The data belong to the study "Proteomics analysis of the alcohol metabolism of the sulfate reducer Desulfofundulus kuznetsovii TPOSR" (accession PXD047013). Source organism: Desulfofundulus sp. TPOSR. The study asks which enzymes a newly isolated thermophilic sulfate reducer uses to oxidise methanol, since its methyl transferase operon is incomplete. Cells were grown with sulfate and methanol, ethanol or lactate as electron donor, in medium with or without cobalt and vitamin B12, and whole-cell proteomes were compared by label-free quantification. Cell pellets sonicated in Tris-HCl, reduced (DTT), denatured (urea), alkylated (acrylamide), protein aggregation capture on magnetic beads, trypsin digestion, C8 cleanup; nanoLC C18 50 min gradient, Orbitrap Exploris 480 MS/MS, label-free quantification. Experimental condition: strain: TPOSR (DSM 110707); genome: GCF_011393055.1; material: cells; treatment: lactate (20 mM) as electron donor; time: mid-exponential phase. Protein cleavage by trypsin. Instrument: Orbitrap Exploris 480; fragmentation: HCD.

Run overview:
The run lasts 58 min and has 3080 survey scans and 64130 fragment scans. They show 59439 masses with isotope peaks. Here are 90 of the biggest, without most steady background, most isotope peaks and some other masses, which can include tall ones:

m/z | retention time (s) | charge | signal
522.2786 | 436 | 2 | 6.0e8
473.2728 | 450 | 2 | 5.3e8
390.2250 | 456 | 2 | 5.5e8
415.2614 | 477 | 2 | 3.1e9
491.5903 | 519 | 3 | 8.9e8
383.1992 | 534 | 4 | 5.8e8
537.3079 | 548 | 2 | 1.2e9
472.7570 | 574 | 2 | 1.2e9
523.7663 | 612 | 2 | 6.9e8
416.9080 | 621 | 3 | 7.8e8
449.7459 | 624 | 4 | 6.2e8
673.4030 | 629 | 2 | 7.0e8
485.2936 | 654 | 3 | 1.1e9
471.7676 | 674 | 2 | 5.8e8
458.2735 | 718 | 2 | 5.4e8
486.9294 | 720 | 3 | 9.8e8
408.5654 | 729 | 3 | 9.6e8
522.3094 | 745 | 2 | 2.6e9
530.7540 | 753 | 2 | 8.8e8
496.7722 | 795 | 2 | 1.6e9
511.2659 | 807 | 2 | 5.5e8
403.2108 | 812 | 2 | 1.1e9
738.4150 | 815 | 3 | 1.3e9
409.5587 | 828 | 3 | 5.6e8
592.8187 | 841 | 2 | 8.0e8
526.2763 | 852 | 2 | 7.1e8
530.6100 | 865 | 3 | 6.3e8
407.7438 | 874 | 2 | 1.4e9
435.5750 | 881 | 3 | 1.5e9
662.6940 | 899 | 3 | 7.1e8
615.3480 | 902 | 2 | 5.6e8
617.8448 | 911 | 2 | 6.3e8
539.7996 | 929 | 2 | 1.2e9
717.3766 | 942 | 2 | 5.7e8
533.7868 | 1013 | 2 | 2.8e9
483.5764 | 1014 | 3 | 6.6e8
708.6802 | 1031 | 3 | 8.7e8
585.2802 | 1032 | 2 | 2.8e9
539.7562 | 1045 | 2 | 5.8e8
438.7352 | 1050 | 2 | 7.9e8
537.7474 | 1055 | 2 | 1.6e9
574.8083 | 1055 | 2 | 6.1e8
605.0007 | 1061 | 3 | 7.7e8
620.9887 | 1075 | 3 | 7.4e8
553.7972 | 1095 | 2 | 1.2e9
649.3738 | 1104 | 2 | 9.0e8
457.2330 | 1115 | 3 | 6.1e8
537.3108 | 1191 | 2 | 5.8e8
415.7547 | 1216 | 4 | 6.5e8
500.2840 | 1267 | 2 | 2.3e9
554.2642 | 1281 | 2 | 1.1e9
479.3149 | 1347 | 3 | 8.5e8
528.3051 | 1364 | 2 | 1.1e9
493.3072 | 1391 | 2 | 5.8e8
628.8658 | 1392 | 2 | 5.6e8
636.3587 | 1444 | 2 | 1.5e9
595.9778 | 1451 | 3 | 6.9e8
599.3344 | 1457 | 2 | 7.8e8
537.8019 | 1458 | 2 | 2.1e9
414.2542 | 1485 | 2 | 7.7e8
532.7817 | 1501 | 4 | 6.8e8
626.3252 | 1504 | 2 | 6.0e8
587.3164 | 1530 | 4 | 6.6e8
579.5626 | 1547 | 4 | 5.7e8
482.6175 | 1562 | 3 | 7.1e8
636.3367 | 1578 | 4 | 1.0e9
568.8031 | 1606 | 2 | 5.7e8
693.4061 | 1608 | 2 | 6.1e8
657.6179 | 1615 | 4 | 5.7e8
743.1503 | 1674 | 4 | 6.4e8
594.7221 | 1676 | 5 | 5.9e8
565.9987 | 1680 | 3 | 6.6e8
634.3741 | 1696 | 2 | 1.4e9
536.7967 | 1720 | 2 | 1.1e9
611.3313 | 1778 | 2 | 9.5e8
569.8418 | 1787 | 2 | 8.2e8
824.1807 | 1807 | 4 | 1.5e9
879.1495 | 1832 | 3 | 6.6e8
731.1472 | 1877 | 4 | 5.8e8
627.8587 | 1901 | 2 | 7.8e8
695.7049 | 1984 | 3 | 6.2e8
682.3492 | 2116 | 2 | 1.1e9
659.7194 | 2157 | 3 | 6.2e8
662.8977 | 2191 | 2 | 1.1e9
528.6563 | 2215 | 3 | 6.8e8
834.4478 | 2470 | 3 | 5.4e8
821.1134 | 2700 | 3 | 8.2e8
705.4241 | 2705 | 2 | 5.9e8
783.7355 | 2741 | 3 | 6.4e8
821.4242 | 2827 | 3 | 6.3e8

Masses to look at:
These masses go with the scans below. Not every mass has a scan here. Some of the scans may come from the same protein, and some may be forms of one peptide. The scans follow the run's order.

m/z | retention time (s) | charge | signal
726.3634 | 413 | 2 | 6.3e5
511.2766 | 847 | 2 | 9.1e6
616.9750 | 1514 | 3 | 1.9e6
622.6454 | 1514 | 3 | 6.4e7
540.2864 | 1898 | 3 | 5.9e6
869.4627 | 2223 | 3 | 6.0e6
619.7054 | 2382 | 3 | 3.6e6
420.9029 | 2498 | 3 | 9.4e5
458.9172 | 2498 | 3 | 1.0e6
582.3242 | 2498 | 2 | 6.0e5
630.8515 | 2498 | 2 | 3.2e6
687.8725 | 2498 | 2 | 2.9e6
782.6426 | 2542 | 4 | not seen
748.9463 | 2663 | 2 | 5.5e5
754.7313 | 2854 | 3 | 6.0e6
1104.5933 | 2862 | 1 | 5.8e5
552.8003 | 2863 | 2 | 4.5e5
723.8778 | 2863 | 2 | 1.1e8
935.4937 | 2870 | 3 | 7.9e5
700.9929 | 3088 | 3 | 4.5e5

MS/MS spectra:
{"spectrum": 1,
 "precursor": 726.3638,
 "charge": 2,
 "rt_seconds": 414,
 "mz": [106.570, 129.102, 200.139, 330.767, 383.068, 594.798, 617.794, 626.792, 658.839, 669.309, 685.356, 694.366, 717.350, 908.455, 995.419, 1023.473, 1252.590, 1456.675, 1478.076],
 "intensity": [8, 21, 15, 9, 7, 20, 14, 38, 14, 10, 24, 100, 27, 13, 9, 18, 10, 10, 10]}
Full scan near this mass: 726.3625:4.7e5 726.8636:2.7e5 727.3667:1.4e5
Annotation: no assignments
Possible sequences: unknown

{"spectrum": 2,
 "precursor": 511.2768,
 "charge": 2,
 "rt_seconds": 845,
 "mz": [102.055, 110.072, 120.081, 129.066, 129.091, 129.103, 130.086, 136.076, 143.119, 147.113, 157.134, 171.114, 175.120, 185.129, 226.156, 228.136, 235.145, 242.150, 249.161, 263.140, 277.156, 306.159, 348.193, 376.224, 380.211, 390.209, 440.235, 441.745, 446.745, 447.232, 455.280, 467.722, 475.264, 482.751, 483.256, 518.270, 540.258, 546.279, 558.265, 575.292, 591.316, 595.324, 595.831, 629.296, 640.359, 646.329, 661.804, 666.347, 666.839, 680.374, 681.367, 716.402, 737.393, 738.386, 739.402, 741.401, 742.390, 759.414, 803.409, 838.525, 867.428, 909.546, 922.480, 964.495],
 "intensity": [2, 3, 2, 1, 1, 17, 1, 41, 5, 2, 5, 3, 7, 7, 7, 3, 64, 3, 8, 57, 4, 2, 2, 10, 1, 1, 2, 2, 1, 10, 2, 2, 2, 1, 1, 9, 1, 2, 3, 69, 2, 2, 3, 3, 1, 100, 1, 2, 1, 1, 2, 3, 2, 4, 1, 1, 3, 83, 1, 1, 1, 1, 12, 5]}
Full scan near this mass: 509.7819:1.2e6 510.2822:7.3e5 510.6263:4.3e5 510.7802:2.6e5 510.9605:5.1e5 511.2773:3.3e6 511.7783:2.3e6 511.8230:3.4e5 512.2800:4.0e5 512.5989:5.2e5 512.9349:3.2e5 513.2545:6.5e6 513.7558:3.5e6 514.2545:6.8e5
Annotation: 175.120 is y1 +R, 390.209 is y3 +NT, 447.232 is y4 +G, 518.270 is y5 +A, 575.292 is y6 +G, 646.329 is y7 +A, 759.414 is y8 +L, 380.211 is y8^2, 922.480 is y9 +Y, 263.140 is b2 +VY, 376.224 is b3 +L, 558.265 is y6-NH3, 629.296 is y7-NH3, 741.401 is y8-H2O, 742.390 is y8-NH3, 235.145 is a2, 129.066 is internal AG, 157.134 is internal LA-CO, 185.129 is internal LA, 242.150 is internal LAG, 249.161 is internal YL-CO, 277.156 is internal YL, 348.193 is internal YLA, 136.076 is immonium Y
Possible sequences:
1. VYLAGAGNTR (99%)

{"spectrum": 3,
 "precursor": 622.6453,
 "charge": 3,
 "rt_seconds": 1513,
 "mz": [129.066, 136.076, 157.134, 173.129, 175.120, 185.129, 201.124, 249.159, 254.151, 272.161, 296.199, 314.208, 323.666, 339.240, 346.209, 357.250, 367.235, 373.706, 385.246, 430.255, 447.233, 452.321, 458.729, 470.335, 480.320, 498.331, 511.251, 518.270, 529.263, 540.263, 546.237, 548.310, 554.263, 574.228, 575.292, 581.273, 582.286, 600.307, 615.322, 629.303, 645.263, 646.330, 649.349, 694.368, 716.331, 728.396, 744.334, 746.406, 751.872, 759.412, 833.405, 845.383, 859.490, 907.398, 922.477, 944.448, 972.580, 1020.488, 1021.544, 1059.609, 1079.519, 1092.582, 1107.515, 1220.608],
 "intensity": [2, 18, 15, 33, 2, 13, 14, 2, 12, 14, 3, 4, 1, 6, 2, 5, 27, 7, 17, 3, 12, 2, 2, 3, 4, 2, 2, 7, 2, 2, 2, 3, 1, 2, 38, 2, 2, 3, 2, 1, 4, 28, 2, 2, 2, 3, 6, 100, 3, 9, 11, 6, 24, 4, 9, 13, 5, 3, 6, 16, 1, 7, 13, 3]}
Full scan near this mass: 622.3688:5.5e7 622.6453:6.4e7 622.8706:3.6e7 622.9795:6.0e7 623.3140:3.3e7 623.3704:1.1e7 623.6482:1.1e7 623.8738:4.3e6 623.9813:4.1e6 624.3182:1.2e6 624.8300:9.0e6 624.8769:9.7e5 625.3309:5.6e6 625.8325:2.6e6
Relative to scan 2, the neutral mass is about 844.38 Da heavier. Shared peaks include that scan's y1, y4, y5, y6, y7, y8 and y9. Moved by the same mass: scan 2's b2 to 1107.515 (b10 here), b3 to 1220.608 (b11 here).
Annotation: 175.120 is y1 +R, 447.233 is y4 +GNT, 518.270 is y5 +A, 575.292 is y6 +G, 646.330 is y7 +A, 323.666 is y7^2, 759.412 is y8 +L, 922.477 is y9 +Y, 1021.544 is y10 +V, 1092.582 is y11 +A, 615.322 is y12^2 +H, 751.872 is y15^2 +DTG, 833.405 is y16^2 +Y, 201.124 is b2 +SL, 845.383 is b8, 944.448 is b9 +V, 1107.515 is b10 +Y, 554.263 is b10^2, 1220.608 is b11 +L, 629.303 is y7-NH3, 173.129 is a2, 1079.519 is a10, 129.066 is internal AG, 157.134 is internal LA-CO, 185.129 is internal LA, 136.076 is immonium Y
Possible sequences:
1. SLYDTGHAVYLAGAGNTR (99%)

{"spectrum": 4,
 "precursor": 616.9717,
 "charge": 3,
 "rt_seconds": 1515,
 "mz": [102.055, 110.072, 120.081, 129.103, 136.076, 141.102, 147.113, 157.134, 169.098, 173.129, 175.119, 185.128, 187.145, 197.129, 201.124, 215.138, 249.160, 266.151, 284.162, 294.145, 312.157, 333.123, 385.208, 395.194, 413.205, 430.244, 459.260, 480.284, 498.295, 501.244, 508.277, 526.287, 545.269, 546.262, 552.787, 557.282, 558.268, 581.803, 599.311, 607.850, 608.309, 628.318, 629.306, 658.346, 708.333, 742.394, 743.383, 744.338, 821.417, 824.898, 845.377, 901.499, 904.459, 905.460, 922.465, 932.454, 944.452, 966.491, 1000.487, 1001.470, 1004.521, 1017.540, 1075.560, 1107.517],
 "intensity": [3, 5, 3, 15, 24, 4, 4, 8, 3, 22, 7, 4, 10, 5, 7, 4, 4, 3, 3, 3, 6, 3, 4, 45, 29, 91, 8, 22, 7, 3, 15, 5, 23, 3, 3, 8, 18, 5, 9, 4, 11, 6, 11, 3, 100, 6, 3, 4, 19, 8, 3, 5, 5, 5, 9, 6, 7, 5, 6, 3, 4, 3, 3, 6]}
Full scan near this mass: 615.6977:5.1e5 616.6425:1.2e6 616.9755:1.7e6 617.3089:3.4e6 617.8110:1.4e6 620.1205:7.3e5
Relative to scan 3, the neutral mass is about 17.02 Da lighter. Recurring here: scan 3's b2, b8, b9, b10 and y1. Moved by the same mass: scan 3's y5 to 501.244, y6 to 558.268, y7 to 629.306, y8 to 742.394, y9 to 905.460.
Annotation: 175.119 is y1 +R, 501.244 is y5, 558.268 is y6 +G, 629.306 is y7 +A, 742.394 is y8 +L, 905.460 is y9 +Y, 1004.521 is y10 +V, 1075.560 is y11 +A, 824.898 is y16^2, 201.124 is b2 +SL, 845.377 is b8, 944.452 is b9 +V, 1107.517 is b10 +Y, 173.129 is a2, 110.072 is immonium H, 136.076 is immonium Y
Possible sequences:
1. SLYDTGHAVYLAGAGN[Ammonia-loss]TR (70%)

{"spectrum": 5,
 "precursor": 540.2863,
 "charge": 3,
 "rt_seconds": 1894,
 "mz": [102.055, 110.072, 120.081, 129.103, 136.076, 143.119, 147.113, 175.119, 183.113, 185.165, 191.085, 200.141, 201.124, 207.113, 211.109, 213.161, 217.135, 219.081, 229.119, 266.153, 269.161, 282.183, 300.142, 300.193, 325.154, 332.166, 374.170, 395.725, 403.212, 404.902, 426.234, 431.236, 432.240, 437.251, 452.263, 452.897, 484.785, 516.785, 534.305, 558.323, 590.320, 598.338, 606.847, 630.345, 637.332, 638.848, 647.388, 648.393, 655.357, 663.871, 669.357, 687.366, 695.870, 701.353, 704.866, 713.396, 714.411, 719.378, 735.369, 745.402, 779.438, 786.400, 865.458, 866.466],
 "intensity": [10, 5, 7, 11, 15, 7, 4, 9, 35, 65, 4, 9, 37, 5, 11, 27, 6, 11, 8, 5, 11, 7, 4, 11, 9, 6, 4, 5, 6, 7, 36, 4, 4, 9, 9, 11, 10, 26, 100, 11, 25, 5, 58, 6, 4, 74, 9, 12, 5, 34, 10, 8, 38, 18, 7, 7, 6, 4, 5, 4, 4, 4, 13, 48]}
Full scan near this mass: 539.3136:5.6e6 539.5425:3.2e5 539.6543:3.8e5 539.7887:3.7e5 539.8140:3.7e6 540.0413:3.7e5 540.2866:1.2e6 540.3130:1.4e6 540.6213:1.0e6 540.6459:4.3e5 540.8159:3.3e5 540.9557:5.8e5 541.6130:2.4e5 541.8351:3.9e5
Annotation: 175.119 is y1 +R, 395.725 is y6^2, 452.263 is y7^2 +I, 516.785 is y8^2 +E, 590.320 is y9^2 +F, 638.848 is y10^2 +P, 426.234 is y10^3, 695.870 is y11^2 +N, 745.402 is y12^2 +V, 229.119 is b2 +EV, 484.785 is y8-CH4SO^2, 558.323 is y9-CH4SO^2, 606.847 is y10-CH4SO^2, 663.871 is y11-CH4SO^2, 211.109 is b2-H2O, 325.154 is b3-H2O, 102.055 is a1, 201.124 is a2, 374.170 is internal PFE, 120.081 is immonium F
Possible sequences:
1. EVNPFEIIQAM[Oxidation]RR (99%)

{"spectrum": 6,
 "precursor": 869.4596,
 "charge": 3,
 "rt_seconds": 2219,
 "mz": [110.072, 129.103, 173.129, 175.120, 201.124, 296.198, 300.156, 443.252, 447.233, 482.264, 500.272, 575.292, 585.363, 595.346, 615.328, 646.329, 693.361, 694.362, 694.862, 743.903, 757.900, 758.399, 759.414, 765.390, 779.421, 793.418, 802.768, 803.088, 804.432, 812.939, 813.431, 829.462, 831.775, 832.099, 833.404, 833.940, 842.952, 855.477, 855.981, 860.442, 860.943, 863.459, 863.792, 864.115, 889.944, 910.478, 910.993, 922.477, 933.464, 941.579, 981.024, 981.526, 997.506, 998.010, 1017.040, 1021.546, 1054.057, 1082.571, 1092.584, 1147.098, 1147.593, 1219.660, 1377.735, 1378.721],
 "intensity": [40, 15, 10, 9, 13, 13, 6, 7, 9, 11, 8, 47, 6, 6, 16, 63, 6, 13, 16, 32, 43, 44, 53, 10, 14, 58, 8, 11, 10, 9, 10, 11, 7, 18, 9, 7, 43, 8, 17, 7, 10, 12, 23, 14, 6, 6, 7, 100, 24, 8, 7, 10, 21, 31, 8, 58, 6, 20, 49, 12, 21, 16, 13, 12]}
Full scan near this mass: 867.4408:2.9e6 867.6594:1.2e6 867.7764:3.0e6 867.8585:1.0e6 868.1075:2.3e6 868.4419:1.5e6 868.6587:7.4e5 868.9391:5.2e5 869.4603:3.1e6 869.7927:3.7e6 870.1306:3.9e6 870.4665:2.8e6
Compared with scan 3, this peptide measures about 740.44 Da heavier. Shared peaks include scan 3's y6, y7, y8, y9, y10, y11, y12^2 and y16^2. Shifted by that mass: that scan's b2 to 941.579 (b9 here).
Annotation: 175.120 is y1 +R, 447.233 is y4 +GNT, 575.292 is y6 +GA, 646.329 is y7 +A, 759.414 is y8 +L, 922.477 is y9 +Y, 1021.546 is y10 +V, 1092.584 is y11 +A, 615.328 is y12^2 +H, 694.362 is y14^2 +TG, 833.404 is y16^2 +YD, 889.944 is y17^2 +L, 933.464 is y18^2 +S, 997.506 is y19^2 +K, 1054.057 is y20^2 +L, 1082.571 is y21^2 +G, 201.124 is b2 +LS, 443.252 is b4 +IE, 500.272 is b5 +G, 941.579 is b9, 1219.660 is b11 +YD, 1377.735 is b13 +TG, 757.900 is b14^2 +H, 793.418 is b15^2 +A, 842.952 is b16^2 +V, 981.024 is b18^2 +YL, 296.198 is b3-H2O, 482.264 is b5-H2O, 595.346 is b6-H2O, 833.940 is b16-H2O^2, 173.129 is a2, 863.459 is parent-H2O^3, 863.792 is parent-NH3^3, 300.156 is internal IEG, 110.072 is immonium H, 694.862 is y14^2 iso1, 758.399 is b14^2 iso1, 981.526 is b18^2 iso1, 998.010 is y19^2 iso1
Possible sequences:
1. LSIEGLKSLYDTGHAVYLAGAGNTR (99%)

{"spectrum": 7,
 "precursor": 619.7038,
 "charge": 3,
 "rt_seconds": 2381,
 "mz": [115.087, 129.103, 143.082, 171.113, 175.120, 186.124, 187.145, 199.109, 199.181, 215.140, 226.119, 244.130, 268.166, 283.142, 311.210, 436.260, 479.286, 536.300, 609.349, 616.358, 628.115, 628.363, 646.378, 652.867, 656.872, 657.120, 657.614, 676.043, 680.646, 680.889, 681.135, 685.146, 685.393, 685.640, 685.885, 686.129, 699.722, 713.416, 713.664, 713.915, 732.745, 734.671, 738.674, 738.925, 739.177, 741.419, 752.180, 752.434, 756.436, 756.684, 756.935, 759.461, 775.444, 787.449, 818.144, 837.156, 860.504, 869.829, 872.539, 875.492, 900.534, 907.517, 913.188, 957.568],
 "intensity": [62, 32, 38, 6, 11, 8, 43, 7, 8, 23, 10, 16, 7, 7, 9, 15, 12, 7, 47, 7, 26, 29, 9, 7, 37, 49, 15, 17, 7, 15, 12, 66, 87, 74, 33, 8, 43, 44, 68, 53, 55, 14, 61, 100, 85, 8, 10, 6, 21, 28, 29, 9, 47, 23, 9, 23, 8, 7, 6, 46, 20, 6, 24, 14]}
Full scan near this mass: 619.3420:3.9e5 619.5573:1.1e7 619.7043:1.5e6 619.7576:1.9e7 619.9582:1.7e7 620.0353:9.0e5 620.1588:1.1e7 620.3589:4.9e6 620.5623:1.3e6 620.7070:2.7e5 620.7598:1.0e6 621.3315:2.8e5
Annotation: 646.378 is y6, 759.461 is y7 +L, 860.504 is y8 +T, 957.568 is y9 +P, 479.286 is y9^2, 171.113 is b2 +VA, 787.449 is b7, 900.534 is b8 +L, 129.103 is y1-H2O, 628.363 is y6-H2O, 872.539 is a8
Possible sequences:
1. VAIREFALPTLSIEGLK (90%)

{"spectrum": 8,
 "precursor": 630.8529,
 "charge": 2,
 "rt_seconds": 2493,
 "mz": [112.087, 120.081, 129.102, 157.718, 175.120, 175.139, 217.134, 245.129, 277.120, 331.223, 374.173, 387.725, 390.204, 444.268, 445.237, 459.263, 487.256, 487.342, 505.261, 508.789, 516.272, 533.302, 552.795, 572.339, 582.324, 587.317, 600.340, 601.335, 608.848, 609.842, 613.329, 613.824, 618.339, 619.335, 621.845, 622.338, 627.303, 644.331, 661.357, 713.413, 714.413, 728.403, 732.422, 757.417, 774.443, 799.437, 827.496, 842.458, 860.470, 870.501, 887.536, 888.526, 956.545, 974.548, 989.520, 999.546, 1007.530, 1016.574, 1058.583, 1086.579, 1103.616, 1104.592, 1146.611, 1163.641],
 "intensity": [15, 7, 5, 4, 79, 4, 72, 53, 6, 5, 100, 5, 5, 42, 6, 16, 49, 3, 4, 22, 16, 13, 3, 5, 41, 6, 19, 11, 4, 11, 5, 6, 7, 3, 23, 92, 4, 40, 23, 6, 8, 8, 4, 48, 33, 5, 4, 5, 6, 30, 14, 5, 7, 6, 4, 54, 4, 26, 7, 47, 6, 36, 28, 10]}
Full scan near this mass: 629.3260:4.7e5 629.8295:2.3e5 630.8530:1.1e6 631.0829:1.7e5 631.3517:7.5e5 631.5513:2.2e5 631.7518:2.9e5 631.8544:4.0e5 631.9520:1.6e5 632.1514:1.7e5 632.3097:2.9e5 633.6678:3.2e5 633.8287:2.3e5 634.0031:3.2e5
Annotation: 175.120 is y1 +R, 331.223 is y2 +R, 533.302 is y4 +AM, 661.357 is y5 +Q, 774.443 is y6 +I, 387.725 is y6^2, 887.536 is y7 +I, 444.268 is y7^2, 1016.574 is y8 +E, 508.789 is y8^2, 1163.641 is y9 +F, 582.324 is y9^2, 245.129 is b2 +PF, 374.173 is b3 +E, 487.256 is b4 +I, 600.340 is b5 +I, 728.403 is b6 +Q, 799.437 is b7 +A, 1086.579 is b9 +MR, 445.237 is y3-NH3, 516.272 is y4-NH3, 644.331 is y5-NH3, 757.417 is y6-NH3, 870.501 is y7-NH3, 999.546 is y8-NH3, 1146.611 is y9-NH3, 217.134 is a2, 459.263 is a4, 1058.583 is a9, 621.845 is parent-H2O^2, 622.338 is parent-NH3^2, 277.120 is internal FE, 390.204 is internal FEI, 112.087 is immonium R-NH3, 120.081 is immonium F
Possible sequences:
1. PFEIIQAMRR (99%)

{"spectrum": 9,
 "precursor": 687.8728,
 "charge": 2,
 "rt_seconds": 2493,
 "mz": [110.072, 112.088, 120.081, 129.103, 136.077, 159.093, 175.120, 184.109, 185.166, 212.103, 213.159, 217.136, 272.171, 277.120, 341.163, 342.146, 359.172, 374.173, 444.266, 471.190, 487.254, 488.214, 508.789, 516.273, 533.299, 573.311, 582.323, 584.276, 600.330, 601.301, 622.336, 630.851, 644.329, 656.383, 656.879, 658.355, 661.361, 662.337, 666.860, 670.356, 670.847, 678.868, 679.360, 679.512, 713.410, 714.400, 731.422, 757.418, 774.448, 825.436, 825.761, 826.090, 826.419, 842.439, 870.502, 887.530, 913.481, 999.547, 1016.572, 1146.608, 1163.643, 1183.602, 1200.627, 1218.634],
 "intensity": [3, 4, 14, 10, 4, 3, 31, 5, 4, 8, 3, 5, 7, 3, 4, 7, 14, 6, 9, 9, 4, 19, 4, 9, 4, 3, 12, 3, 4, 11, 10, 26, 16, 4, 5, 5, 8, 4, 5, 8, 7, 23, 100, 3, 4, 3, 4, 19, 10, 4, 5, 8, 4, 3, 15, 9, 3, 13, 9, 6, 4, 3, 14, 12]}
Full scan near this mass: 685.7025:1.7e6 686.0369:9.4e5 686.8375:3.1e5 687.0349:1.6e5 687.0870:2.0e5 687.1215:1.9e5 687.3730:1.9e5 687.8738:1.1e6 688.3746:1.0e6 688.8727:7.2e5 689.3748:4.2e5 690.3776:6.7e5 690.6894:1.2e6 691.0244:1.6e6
Compared with scan 8, the neutral mass is about 114.04 Da heavier. The two peak together, so the shorter may have broken off the longer in the ion source. Shared peaks include that scan's y5, y6, y7, y7^2, y8, y8^2, y9 and y9^2. Moved by the same mass: that scan's b2 to 359.172 (b3 here), b3 to 488.214 (b4 here), b4 to 601.301 (b5 here), b6 to 842.439 (b7 here), b7 to 913.481 (b8 here).
Annotation: 175.120 is y1 +R, 533.299 is y4 +AMR, 661.361 is y5 +Q, 774.448 is y6 +I, 887.530 is y7 +I, 444.266 is y7^2, 1016.572 is y8 +E, 508.789 is y8^2, 1163.643 is y9 +F, 582.323 is y9^2, 630.851 is y10^2 +P, 212.103 is b2 +NP, 359.172 is b3 +F, 488.214 is b4 +E, 601.301 is b5 +I, 842.439 is b7 +IQ, 913.481 is b8 +A, 1200.627 is b10 +MR, 516.273 is y4-NH3, 644.329 is y5-NH3, 757.418 is y6-NH3, 870.502 is y7-NH3, 999.547 is y8-NH3, 1146.608 is y9-NH3, 573.311 is y9-H2O^2, 622.336 is y10-NH3^2, 341.163 is b3-H2O, 342.146 is b3-NH3, 471.190 is b4-NH3, 584.276 is b5-NH3, 1183.602 is b10-NH3, 184.109 is a2, 678.868 is parent-H2O^2, 679.360 is parent-NH3^2, 277.120 is internal FE, 374.173 is internal PFE, 487.254 is internal PFEI, 112.088 is immonium R-NH3, 120.081 is immonium F
Possible sequences:
1. NPFEIIQAMRR (99%)

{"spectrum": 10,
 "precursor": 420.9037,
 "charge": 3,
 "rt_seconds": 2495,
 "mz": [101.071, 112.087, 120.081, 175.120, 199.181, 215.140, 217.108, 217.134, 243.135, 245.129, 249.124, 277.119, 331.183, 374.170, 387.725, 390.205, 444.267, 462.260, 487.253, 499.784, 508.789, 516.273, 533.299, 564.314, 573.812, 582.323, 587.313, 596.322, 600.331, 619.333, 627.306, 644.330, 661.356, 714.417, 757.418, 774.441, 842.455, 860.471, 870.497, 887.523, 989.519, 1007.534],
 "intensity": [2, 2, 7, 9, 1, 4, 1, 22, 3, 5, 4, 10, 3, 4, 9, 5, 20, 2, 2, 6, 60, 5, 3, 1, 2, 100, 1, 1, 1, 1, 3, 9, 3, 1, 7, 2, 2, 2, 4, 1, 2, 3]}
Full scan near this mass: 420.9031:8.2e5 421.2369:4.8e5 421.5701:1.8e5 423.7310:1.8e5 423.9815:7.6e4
Same neutral mass as scan 8, in a different charge state and at about the same time. The peaks in common include that scan's y4, y5, y6, y6^2, y7, y7^2, y8^2 and y9^2.
Annotation: 175.120 is y1 +R, 462.260 is y3 +MR, 533.299 is y4 +A, 661.356 is y5 +Q, 331.183 is y5^2, 774.441 is y6 +I, 387.725 is y6^2, 887.523 is y7 +I, 444.267 is y7^2, 508.789 is y8^2 +E, 582.323 is y9^2 +F, 245.129 is b2 +PF, 374.170 is b3 +E, 487.253 is b4 +I, 516.273 is y4-NH3, 644.330 is y5-NH3, 757.418 is y6-NH3, 870.497 is y7-NH3, 499.784 is y8-H2O^2, 573.812 is y9-NH3^2, 217.134 is a2, 215.140 is internal EI-CO, 243.135 is internal EI, 249.124 is internal FE-CO, 277.119 is internal FE, 390.205 is internal FEI, 101.071 is immonium Q, 112.087 is immonium R-NH3, 120.081 is immonium F
Possible sequences:
1. PFEIIQAMRR (99%)

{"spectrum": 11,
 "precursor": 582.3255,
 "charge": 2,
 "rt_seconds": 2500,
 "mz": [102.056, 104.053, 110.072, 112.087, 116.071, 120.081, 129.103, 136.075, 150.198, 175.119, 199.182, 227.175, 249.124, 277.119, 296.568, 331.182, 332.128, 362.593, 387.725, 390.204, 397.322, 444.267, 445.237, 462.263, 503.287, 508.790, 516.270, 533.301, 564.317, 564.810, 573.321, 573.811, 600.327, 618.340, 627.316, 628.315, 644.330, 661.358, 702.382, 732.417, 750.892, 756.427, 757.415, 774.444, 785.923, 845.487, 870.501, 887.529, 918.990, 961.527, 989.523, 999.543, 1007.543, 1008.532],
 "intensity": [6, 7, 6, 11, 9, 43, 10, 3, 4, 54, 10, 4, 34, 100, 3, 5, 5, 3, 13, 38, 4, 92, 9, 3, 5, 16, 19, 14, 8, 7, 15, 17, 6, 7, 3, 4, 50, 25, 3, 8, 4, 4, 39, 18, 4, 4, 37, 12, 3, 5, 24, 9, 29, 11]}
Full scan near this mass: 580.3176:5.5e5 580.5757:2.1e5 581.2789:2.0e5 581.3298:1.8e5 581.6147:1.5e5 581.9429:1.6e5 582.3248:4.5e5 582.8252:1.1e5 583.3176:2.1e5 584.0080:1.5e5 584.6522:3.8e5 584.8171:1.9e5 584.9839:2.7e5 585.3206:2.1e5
Against scan 10, this peptide measures about 97.05 Da lighter. The two peak together, so the shorter may have broken off the longer in the ion source. Recurring here: scan 10's y4, y5, y5^2, y6, y6^2, y7, y7^2 and y8^2. Shifted by that mass: scan 10's b3 to 277.119 (b2 here), b4 to 390.204 (b3 here).
Annotation: 175.119 is y1 +R, 462.263 is y3 +MR, 533.301 is y4 +A, 661.358 is y5 +Q, 331.182 is y5^2, 774.444 is y6 +I, 387.725 is y6^2, 887.529 is y7 +I, 444.267 is y7^2, 508.790 is y8^2 +E, 277.119 is b2 +FE, 390.204 is b3 +I, 503.287 is b4 +I, 702.382 is b6 +QA, 989.523 is b8 +MR, 445.237 is y3-NH3, 516.270 is y4-NH3, 644.330 is y5-NH3, 757.415 is y6-NH3, 870.501 is y7-NH3, 999.543 is y8-NH3, 249.124 is a2, 961.527 is a8, 573.321 is parent-H2O^2, 573.811 is parent-NH3^2, 199.182 is internal II-CO, 227.175 is internal II, 102.056 is immonium E, 104.053 is immonium M, 112.087 is immonium R-NH3, 120.081 is immonium F
Possible sequences:
1. FEIIQAMRR (99%)

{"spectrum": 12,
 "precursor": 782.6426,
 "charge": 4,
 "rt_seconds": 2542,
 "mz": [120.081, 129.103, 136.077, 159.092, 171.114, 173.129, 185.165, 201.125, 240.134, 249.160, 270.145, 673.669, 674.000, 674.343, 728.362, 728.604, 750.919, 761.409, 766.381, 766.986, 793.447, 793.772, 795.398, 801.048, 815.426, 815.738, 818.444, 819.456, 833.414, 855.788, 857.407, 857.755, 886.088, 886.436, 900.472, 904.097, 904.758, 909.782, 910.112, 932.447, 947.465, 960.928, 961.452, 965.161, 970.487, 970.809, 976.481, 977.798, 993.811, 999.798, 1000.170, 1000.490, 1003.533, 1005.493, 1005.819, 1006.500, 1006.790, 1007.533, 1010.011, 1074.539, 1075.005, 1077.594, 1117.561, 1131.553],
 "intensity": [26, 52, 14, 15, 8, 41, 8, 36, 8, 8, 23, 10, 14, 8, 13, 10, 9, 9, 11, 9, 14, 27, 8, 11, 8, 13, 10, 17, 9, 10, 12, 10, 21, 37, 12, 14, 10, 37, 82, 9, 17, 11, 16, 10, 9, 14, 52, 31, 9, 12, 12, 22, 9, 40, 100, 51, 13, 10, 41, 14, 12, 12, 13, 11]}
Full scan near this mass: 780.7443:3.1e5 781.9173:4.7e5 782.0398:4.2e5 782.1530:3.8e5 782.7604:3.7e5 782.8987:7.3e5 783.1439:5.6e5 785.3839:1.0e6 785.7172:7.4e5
Annotation: no assignments
Possible sequences: not identified

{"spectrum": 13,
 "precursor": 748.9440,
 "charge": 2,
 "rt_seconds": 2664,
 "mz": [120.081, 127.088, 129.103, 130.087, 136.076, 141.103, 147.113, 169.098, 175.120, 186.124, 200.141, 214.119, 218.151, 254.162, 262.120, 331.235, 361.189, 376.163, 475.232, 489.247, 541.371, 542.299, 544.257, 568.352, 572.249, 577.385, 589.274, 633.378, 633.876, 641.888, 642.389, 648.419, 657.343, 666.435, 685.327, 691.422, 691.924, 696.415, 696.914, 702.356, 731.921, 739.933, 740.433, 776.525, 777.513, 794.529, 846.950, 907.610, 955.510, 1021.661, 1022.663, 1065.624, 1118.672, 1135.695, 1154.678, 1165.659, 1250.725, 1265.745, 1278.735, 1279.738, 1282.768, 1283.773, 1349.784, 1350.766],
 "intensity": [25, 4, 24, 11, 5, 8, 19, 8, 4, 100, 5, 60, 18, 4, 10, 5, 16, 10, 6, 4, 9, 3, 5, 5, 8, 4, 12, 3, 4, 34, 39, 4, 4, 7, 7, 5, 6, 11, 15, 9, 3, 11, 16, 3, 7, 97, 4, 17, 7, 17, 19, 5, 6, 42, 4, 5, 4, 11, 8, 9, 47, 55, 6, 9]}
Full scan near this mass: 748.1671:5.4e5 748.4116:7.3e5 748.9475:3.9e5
Annotation: no assignments
Possible sequences: no confident match

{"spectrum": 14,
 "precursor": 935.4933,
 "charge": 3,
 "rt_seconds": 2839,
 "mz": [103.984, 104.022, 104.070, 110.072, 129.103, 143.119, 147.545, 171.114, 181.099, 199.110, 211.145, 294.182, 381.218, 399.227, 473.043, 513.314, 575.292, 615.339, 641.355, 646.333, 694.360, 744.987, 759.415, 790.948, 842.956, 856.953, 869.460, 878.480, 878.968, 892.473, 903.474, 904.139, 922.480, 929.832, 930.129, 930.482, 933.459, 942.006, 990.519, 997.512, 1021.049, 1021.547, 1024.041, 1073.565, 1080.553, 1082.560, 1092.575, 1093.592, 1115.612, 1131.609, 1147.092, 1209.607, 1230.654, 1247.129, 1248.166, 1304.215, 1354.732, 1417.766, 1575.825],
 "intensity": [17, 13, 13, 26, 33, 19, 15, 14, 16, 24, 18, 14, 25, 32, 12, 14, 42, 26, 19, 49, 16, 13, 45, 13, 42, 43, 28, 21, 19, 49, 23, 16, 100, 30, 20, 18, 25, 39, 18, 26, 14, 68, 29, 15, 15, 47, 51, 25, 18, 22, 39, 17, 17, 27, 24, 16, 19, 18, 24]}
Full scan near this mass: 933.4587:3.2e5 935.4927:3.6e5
Against scan 6, this peptide measures about 198.10 Da heavier. The peaks in common include scan 6's y8, y9, y10, y11, y14^2, y18^2, y19^2 and y21^2. Shifted by that mass, divided by the ion's charge: that scan's b2 to 399.227 (b4 here), b4 to 641.355 (b6 here), b11 to 1417.766 (b13 here), b13 to 1575.825 (b15 here), b14^2 to 856.953 (b16^2 here).
Annotation: 575.292 is y6, 646.333 is y7 +A, 759.415 is y8 +L, 922.480 is y9 +Y, 1021.547 is y10 +V, 1092.575 is y11 +A, 694.360 is y14^2 +TGH, 933.459 is y18^2, 997.512 is y19^2 +K, 1082.560 is y21^2 +GL, 1147.092 is y22^2 +E, 869.460 is y25^3 +LSI, 199.110 is b2 +PT, 399.227 is b4 +LS, 641.355 is b6 +IE, 1417.766 is b13, 1575.825 is b15 +TG, 856.953 is b16^2 +H, 892.473 is b17^2 +A, 942.006 is b18^2 +V, 1115.612 is b21^2 +YLA, 1073.565 is y21-H2O^2, 181.099 is b2-H2O, 294.182 is b3-H2O, 381.218 is b4-H2O, 171.114 is a2, 929.832 is parent-NH3^3, 110.072 is immonium H
Possible sequences:
1. PTLSIEGLKSLYDTGHAVYLAGAGNTR (99%)

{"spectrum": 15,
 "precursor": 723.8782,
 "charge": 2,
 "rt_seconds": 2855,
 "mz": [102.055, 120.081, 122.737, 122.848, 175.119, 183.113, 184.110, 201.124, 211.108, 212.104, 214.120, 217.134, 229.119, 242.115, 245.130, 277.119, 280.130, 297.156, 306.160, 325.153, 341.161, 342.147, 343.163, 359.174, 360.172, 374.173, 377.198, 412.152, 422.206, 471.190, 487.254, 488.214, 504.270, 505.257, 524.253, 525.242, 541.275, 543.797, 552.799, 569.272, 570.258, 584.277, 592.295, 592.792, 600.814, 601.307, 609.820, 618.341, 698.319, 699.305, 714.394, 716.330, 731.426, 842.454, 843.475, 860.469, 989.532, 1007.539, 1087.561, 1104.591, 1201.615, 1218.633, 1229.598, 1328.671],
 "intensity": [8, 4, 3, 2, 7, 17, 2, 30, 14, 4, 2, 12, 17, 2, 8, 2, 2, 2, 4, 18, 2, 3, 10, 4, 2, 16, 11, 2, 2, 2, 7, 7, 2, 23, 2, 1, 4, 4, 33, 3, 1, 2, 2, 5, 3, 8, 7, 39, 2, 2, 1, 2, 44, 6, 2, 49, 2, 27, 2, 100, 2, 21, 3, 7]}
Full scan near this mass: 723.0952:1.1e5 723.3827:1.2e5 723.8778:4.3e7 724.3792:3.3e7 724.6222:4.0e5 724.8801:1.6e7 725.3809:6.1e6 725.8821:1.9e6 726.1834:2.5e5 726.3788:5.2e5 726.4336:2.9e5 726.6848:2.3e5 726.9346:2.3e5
Relative to scan 5, this peptide measures about 172.10 Da lighter. Shared peaks include that scan's b2 and y1. Shifted by that mass, divided by the ion's charge: scan 5's y9^2 to 504.270 (y8^2 here), y10^2 to 552.799 (y9^2 here), y11^2 to 609.820 (y10^2 here).
Annotation: 175.119 is y1 +R, 306.160 is y2 +M, 377.198 is y3 +A, 505.257 is y4 +Q, 618.341 is y5 +I, 731.426 is y6 +I, 860.469 is y7 +E, 1007.539 is y8 +F, 504.270 is y8^2, 1104.591 is y9 +P, 552.799 is y9^2, 1218.633 is y10 +N, 609.820 is y10^2, 229.119 is b2 +EV, 343.163 is b3 +N, 716.330 is b6 +PFE, 360.172 is y3-NH3, 714.394 is y6-NH3, 842.454 is y7-H2O, 989.532 is y8-H2O, 1087.561 is y9-NH3, 543.797 is y9-H2O^2, 1201.615 is y10-NH3, 600.814 is y10-H2O^2, 211.108 is b2-H2O, 325.153 is b3-H2O, 422.206 is b4-H2O, 569.272 is b5-H2O, 570.258 is b5-NH3, 698.319 is b6-H2O, 699.305 is b6-NH3, 102.055 is a1, 201.124 is a2, 184.110 is internal NP-CO, 212.104 is internal NP, 214.120 is internal VN, 217.134 is internal PF-CO, 245.130 is internal PF, 277.119 is internal FE, 359.174 is internal NPF, 374.173 is internal PFE, 487.254 is internal PFEI, 488.214 is internal NPFE, 120.081 is immonium F
Possible sequences:
1. EVNPFEIIQAMR (99%)

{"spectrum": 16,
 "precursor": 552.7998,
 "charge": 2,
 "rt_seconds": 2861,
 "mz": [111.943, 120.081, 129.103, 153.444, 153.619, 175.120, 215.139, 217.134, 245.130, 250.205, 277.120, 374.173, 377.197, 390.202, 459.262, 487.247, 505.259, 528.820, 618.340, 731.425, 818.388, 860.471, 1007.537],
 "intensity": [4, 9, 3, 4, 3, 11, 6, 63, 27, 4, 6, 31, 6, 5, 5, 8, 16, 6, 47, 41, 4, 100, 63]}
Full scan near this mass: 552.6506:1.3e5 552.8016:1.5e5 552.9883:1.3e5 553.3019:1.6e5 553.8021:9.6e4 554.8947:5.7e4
Compared with scan 10, the neutral mass is about 156.10 Da lighter. Recurring here: that scan's b2, b3 and y1. Moved by the same mass: that scan's y4 to 377.197 (y3 here), y5 to 505.259 (y4 here), y6 to 618.340 (y5 here), y7 to 731.425 (y6 here).
Annotation: 175.120 is y1 +R, 377.197 is y3 +AM, 505.259 is y4 +Q, 618.340 is y5 +I, 731.425 is y6 +I, 860.471 is y7 +E, 1007.537 is y8 +F, 245.130 is b2 +PF, 374.173 is b3 +E, 487.247 is y4-H2O, 217.134 is a2, 277.120 is internal FE, 390.202 is internal FEI, 120.081 is immonium F
Possible sequences:
1. PFEIIQAMR (99%)

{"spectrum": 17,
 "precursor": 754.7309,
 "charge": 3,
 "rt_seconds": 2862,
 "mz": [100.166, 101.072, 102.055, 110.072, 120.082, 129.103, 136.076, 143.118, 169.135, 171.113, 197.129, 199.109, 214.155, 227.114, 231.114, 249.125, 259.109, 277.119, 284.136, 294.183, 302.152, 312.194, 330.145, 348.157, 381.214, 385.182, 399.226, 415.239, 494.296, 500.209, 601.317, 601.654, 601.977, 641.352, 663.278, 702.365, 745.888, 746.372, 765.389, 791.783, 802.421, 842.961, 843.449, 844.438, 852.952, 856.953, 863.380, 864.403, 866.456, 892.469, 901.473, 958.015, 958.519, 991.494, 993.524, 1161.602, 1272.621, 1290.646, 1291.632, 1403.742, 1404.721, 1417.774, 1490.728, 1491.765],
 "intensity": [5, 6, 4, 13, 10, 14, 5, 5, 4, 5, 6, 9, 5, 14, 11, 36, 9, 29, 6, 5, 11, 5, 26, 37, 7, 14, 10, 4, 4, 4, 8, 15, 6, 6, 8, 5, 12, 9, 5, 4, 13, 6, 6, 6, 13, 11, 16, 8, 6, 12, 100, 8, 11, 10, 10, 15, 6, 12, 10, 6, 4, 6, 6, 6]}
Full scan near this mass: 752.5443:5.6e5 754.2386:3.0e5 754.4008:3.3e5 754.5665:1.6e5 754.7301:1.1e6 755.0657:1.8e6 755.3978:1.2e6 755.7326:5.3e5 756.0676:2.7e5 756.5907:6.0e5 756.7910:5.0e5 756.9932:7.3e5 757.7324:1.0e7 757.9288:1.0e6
Annotation: 227.114 is y2 +HA, 284.136 is y3 +G, 385.182 is y4 +T, 500.209 is y5 +D, 663.278 is y6 +Y, 863.380 is y8 +SL, 991.494 is y9 +K, 1161.602 is y11 +GL, 1290.646 is y12 +E, 1403.742 is y13 +I, 702.365 is y13^2, 1490.728 is y14 +S, 745.888 is y14^2, 802.421 is y15^2 +L, 852.952 is y16^2 +T, 901.473 is y17^2 +P, 958.015 is y18^2 +L, 993.524 is y19^2 +A, 277.119 is b2 +EF, 348.157 is b3 +A, 1272.621 is y12-H2O, 844.438 is y16-NH3^2, 892.469 is y17-H2O^2, 259.109 is b2-H2O, 330.145 is b3-H2O, 102.055 is a1, 249.125 is a2, 143.118 is internal GL-CO, 171.113 is internal GL, 199.109 is internal PT, 294.183 is internal LPT-H2O, 312.194 is internal LPT, 399.226 is internal PTLS, 641.352 is internal PTLSIE, 110.072 is immonium H, 120.082 is immonium F, 136.076 is immonium Y, 958.519 is y18^2 iso1
Possible sequences:
1. EFALPTLSIEGLKSLYDTGHA (99%)

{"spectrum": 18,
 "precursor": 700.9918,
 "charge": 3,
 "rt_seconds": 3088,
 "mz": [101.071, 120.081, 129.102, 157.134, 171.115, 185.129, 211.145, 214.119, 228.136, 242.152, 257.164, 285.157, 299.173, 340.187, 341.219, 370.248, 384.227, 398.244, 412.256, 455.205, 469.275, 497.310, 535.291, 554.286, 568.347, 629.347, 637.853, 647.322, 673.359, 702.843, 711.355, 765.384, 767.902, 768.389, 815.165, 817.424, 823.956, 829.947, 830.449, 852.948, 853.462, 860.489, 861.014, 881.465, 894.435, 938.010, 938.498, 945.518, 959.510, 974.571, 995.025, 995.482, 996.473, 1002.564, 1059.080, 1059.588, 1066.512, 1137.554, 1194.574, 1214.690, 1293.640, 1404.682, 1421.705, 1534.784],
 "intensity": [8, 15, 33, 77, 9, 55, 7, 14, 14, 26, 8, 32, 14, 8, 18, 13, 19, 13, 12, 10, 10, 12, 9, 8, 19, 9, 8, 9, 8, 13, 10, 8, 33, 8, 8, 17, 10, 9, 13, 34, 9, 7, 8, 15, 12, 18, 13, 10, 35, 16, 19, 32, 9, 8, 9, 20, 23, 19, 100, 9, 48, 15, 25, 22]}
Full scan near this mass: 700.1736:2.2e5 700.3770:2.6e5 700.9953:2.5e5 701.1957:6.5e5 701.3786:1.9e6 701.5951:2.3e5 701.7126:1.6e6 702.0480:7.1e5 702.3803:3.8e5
Annotation: no assignments
Possible sequences: unidentified
Some peaks fit a peptide that may have been co-isolated: LAGGVAVIQVGAATETEMKEK (3+), giving 185.129 is b2, 242.152 is b3, 299.173 is b4, 469.275 is b6, 535.291 is y4, 568.347 is b7, 765.384 is y6, 1066.512 is y9, 1194.574 is y11, 1293.640 is y12, 1534.784 is y14

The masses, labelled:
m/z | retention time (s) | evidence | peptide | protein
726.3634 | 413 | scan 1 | no label | -
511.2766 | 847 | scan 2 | VYLAGAGNTR | CoB--CoM heterodisulfide reductase subunit C (A0A1M6DMA6)
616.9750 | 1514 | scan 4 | SLYDTGHAVYLAGAGN[Ammonia-loss]TR (uncertain) | CoB--CoM heterodisulfide reductase subunit C (A0A1M6DMA6), if the peptide is right
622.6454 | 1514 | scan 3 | SLYDTGHAVYLAGAGNTR | CoB--CoM heterodisulfide reductase subunit C (A0A1M6DMA6)
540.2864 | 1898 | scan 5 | EVNPFEIIQAM[Oxidation]RR | CoB--CoM heterodisulfide reductase subunit C (A0A1M6DMA6)
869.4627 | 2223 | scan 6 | LSIEGLKSLYDTGHAVYLAGAGNTR | CoB--CoM heterodisulfide reductase subunit C (A0A1M6DMA6)
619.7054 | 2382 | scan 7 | VAIREFALPTLSIEGLK | CoB--CoM heterodisulfide reductase subunit C (A0A1M6DMA6)
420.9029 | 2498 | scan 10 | PFEIIQAMRR | CoB--CoM heterodisulfide reductase subunit C (A0A1M6DMA6)
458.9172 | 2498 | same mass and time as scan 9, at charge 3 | NPFEIIQAMRR | CoB--CoM heterodisulfide reductase subunit C (A0A1M6DMA6)
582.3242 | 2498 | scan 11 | FEIIQAMRR | CoB--CoM heterodisulfide reductase subunit C (A0A1M6DMA6)
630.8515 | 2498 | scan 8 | PFEIIQAMRR | CoB--CoM heterodisulfide reductase subunit C (A0A1M6DMA6)
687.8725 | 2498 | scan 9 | NPFEIIQAMRR | CoB--CoM heterodisulfide reductase subunit C (A0A1M6DMA6)
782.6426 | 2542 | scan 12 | no label | -
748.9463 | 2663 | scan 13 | no label | -
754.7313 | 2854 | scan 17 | EFALPTLSIEGLKSLYDTGHA | CoB--CoM heterodisulfide reductase subunit C (A0A1M6DMA6)
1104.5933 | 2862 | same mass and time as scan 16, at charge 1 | PFEIIQAMR | CoB--CoM heterodisulfide reductase subunit C (A0A1M6DMA6)
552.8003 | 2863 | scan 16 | PFEIIQAMR | CoB--CoM heterodisulfide reductase subunit C (A0A1M6DMA6)
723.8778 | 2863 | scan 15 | EVNPFEIIQAMR | CoB--CoM heterodisulfide reductase subunit C (A0A1M6DMA6)
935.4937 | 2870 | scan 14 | PTLSIEGLKSLYDTGHAVYLAGAGNTR | CoB--CoM heterodisulfide reductase subunit C (A0A1M6DMA6)
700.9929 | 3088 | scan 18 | no label | -

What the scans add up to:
- Scans 2, 3, 5, 6, 7, 8, 9, 10, 11, 14, 15, 16 and 17: 12 peptides of CoB--CoM heterodisulfide reductase subunit C (SAMN02745219_00974, A0A1M6DMA6, Desulfofundulus thermosubterraneus). These scans cover residues 93-140 of its 184 residues. Scan 4 may belong here too.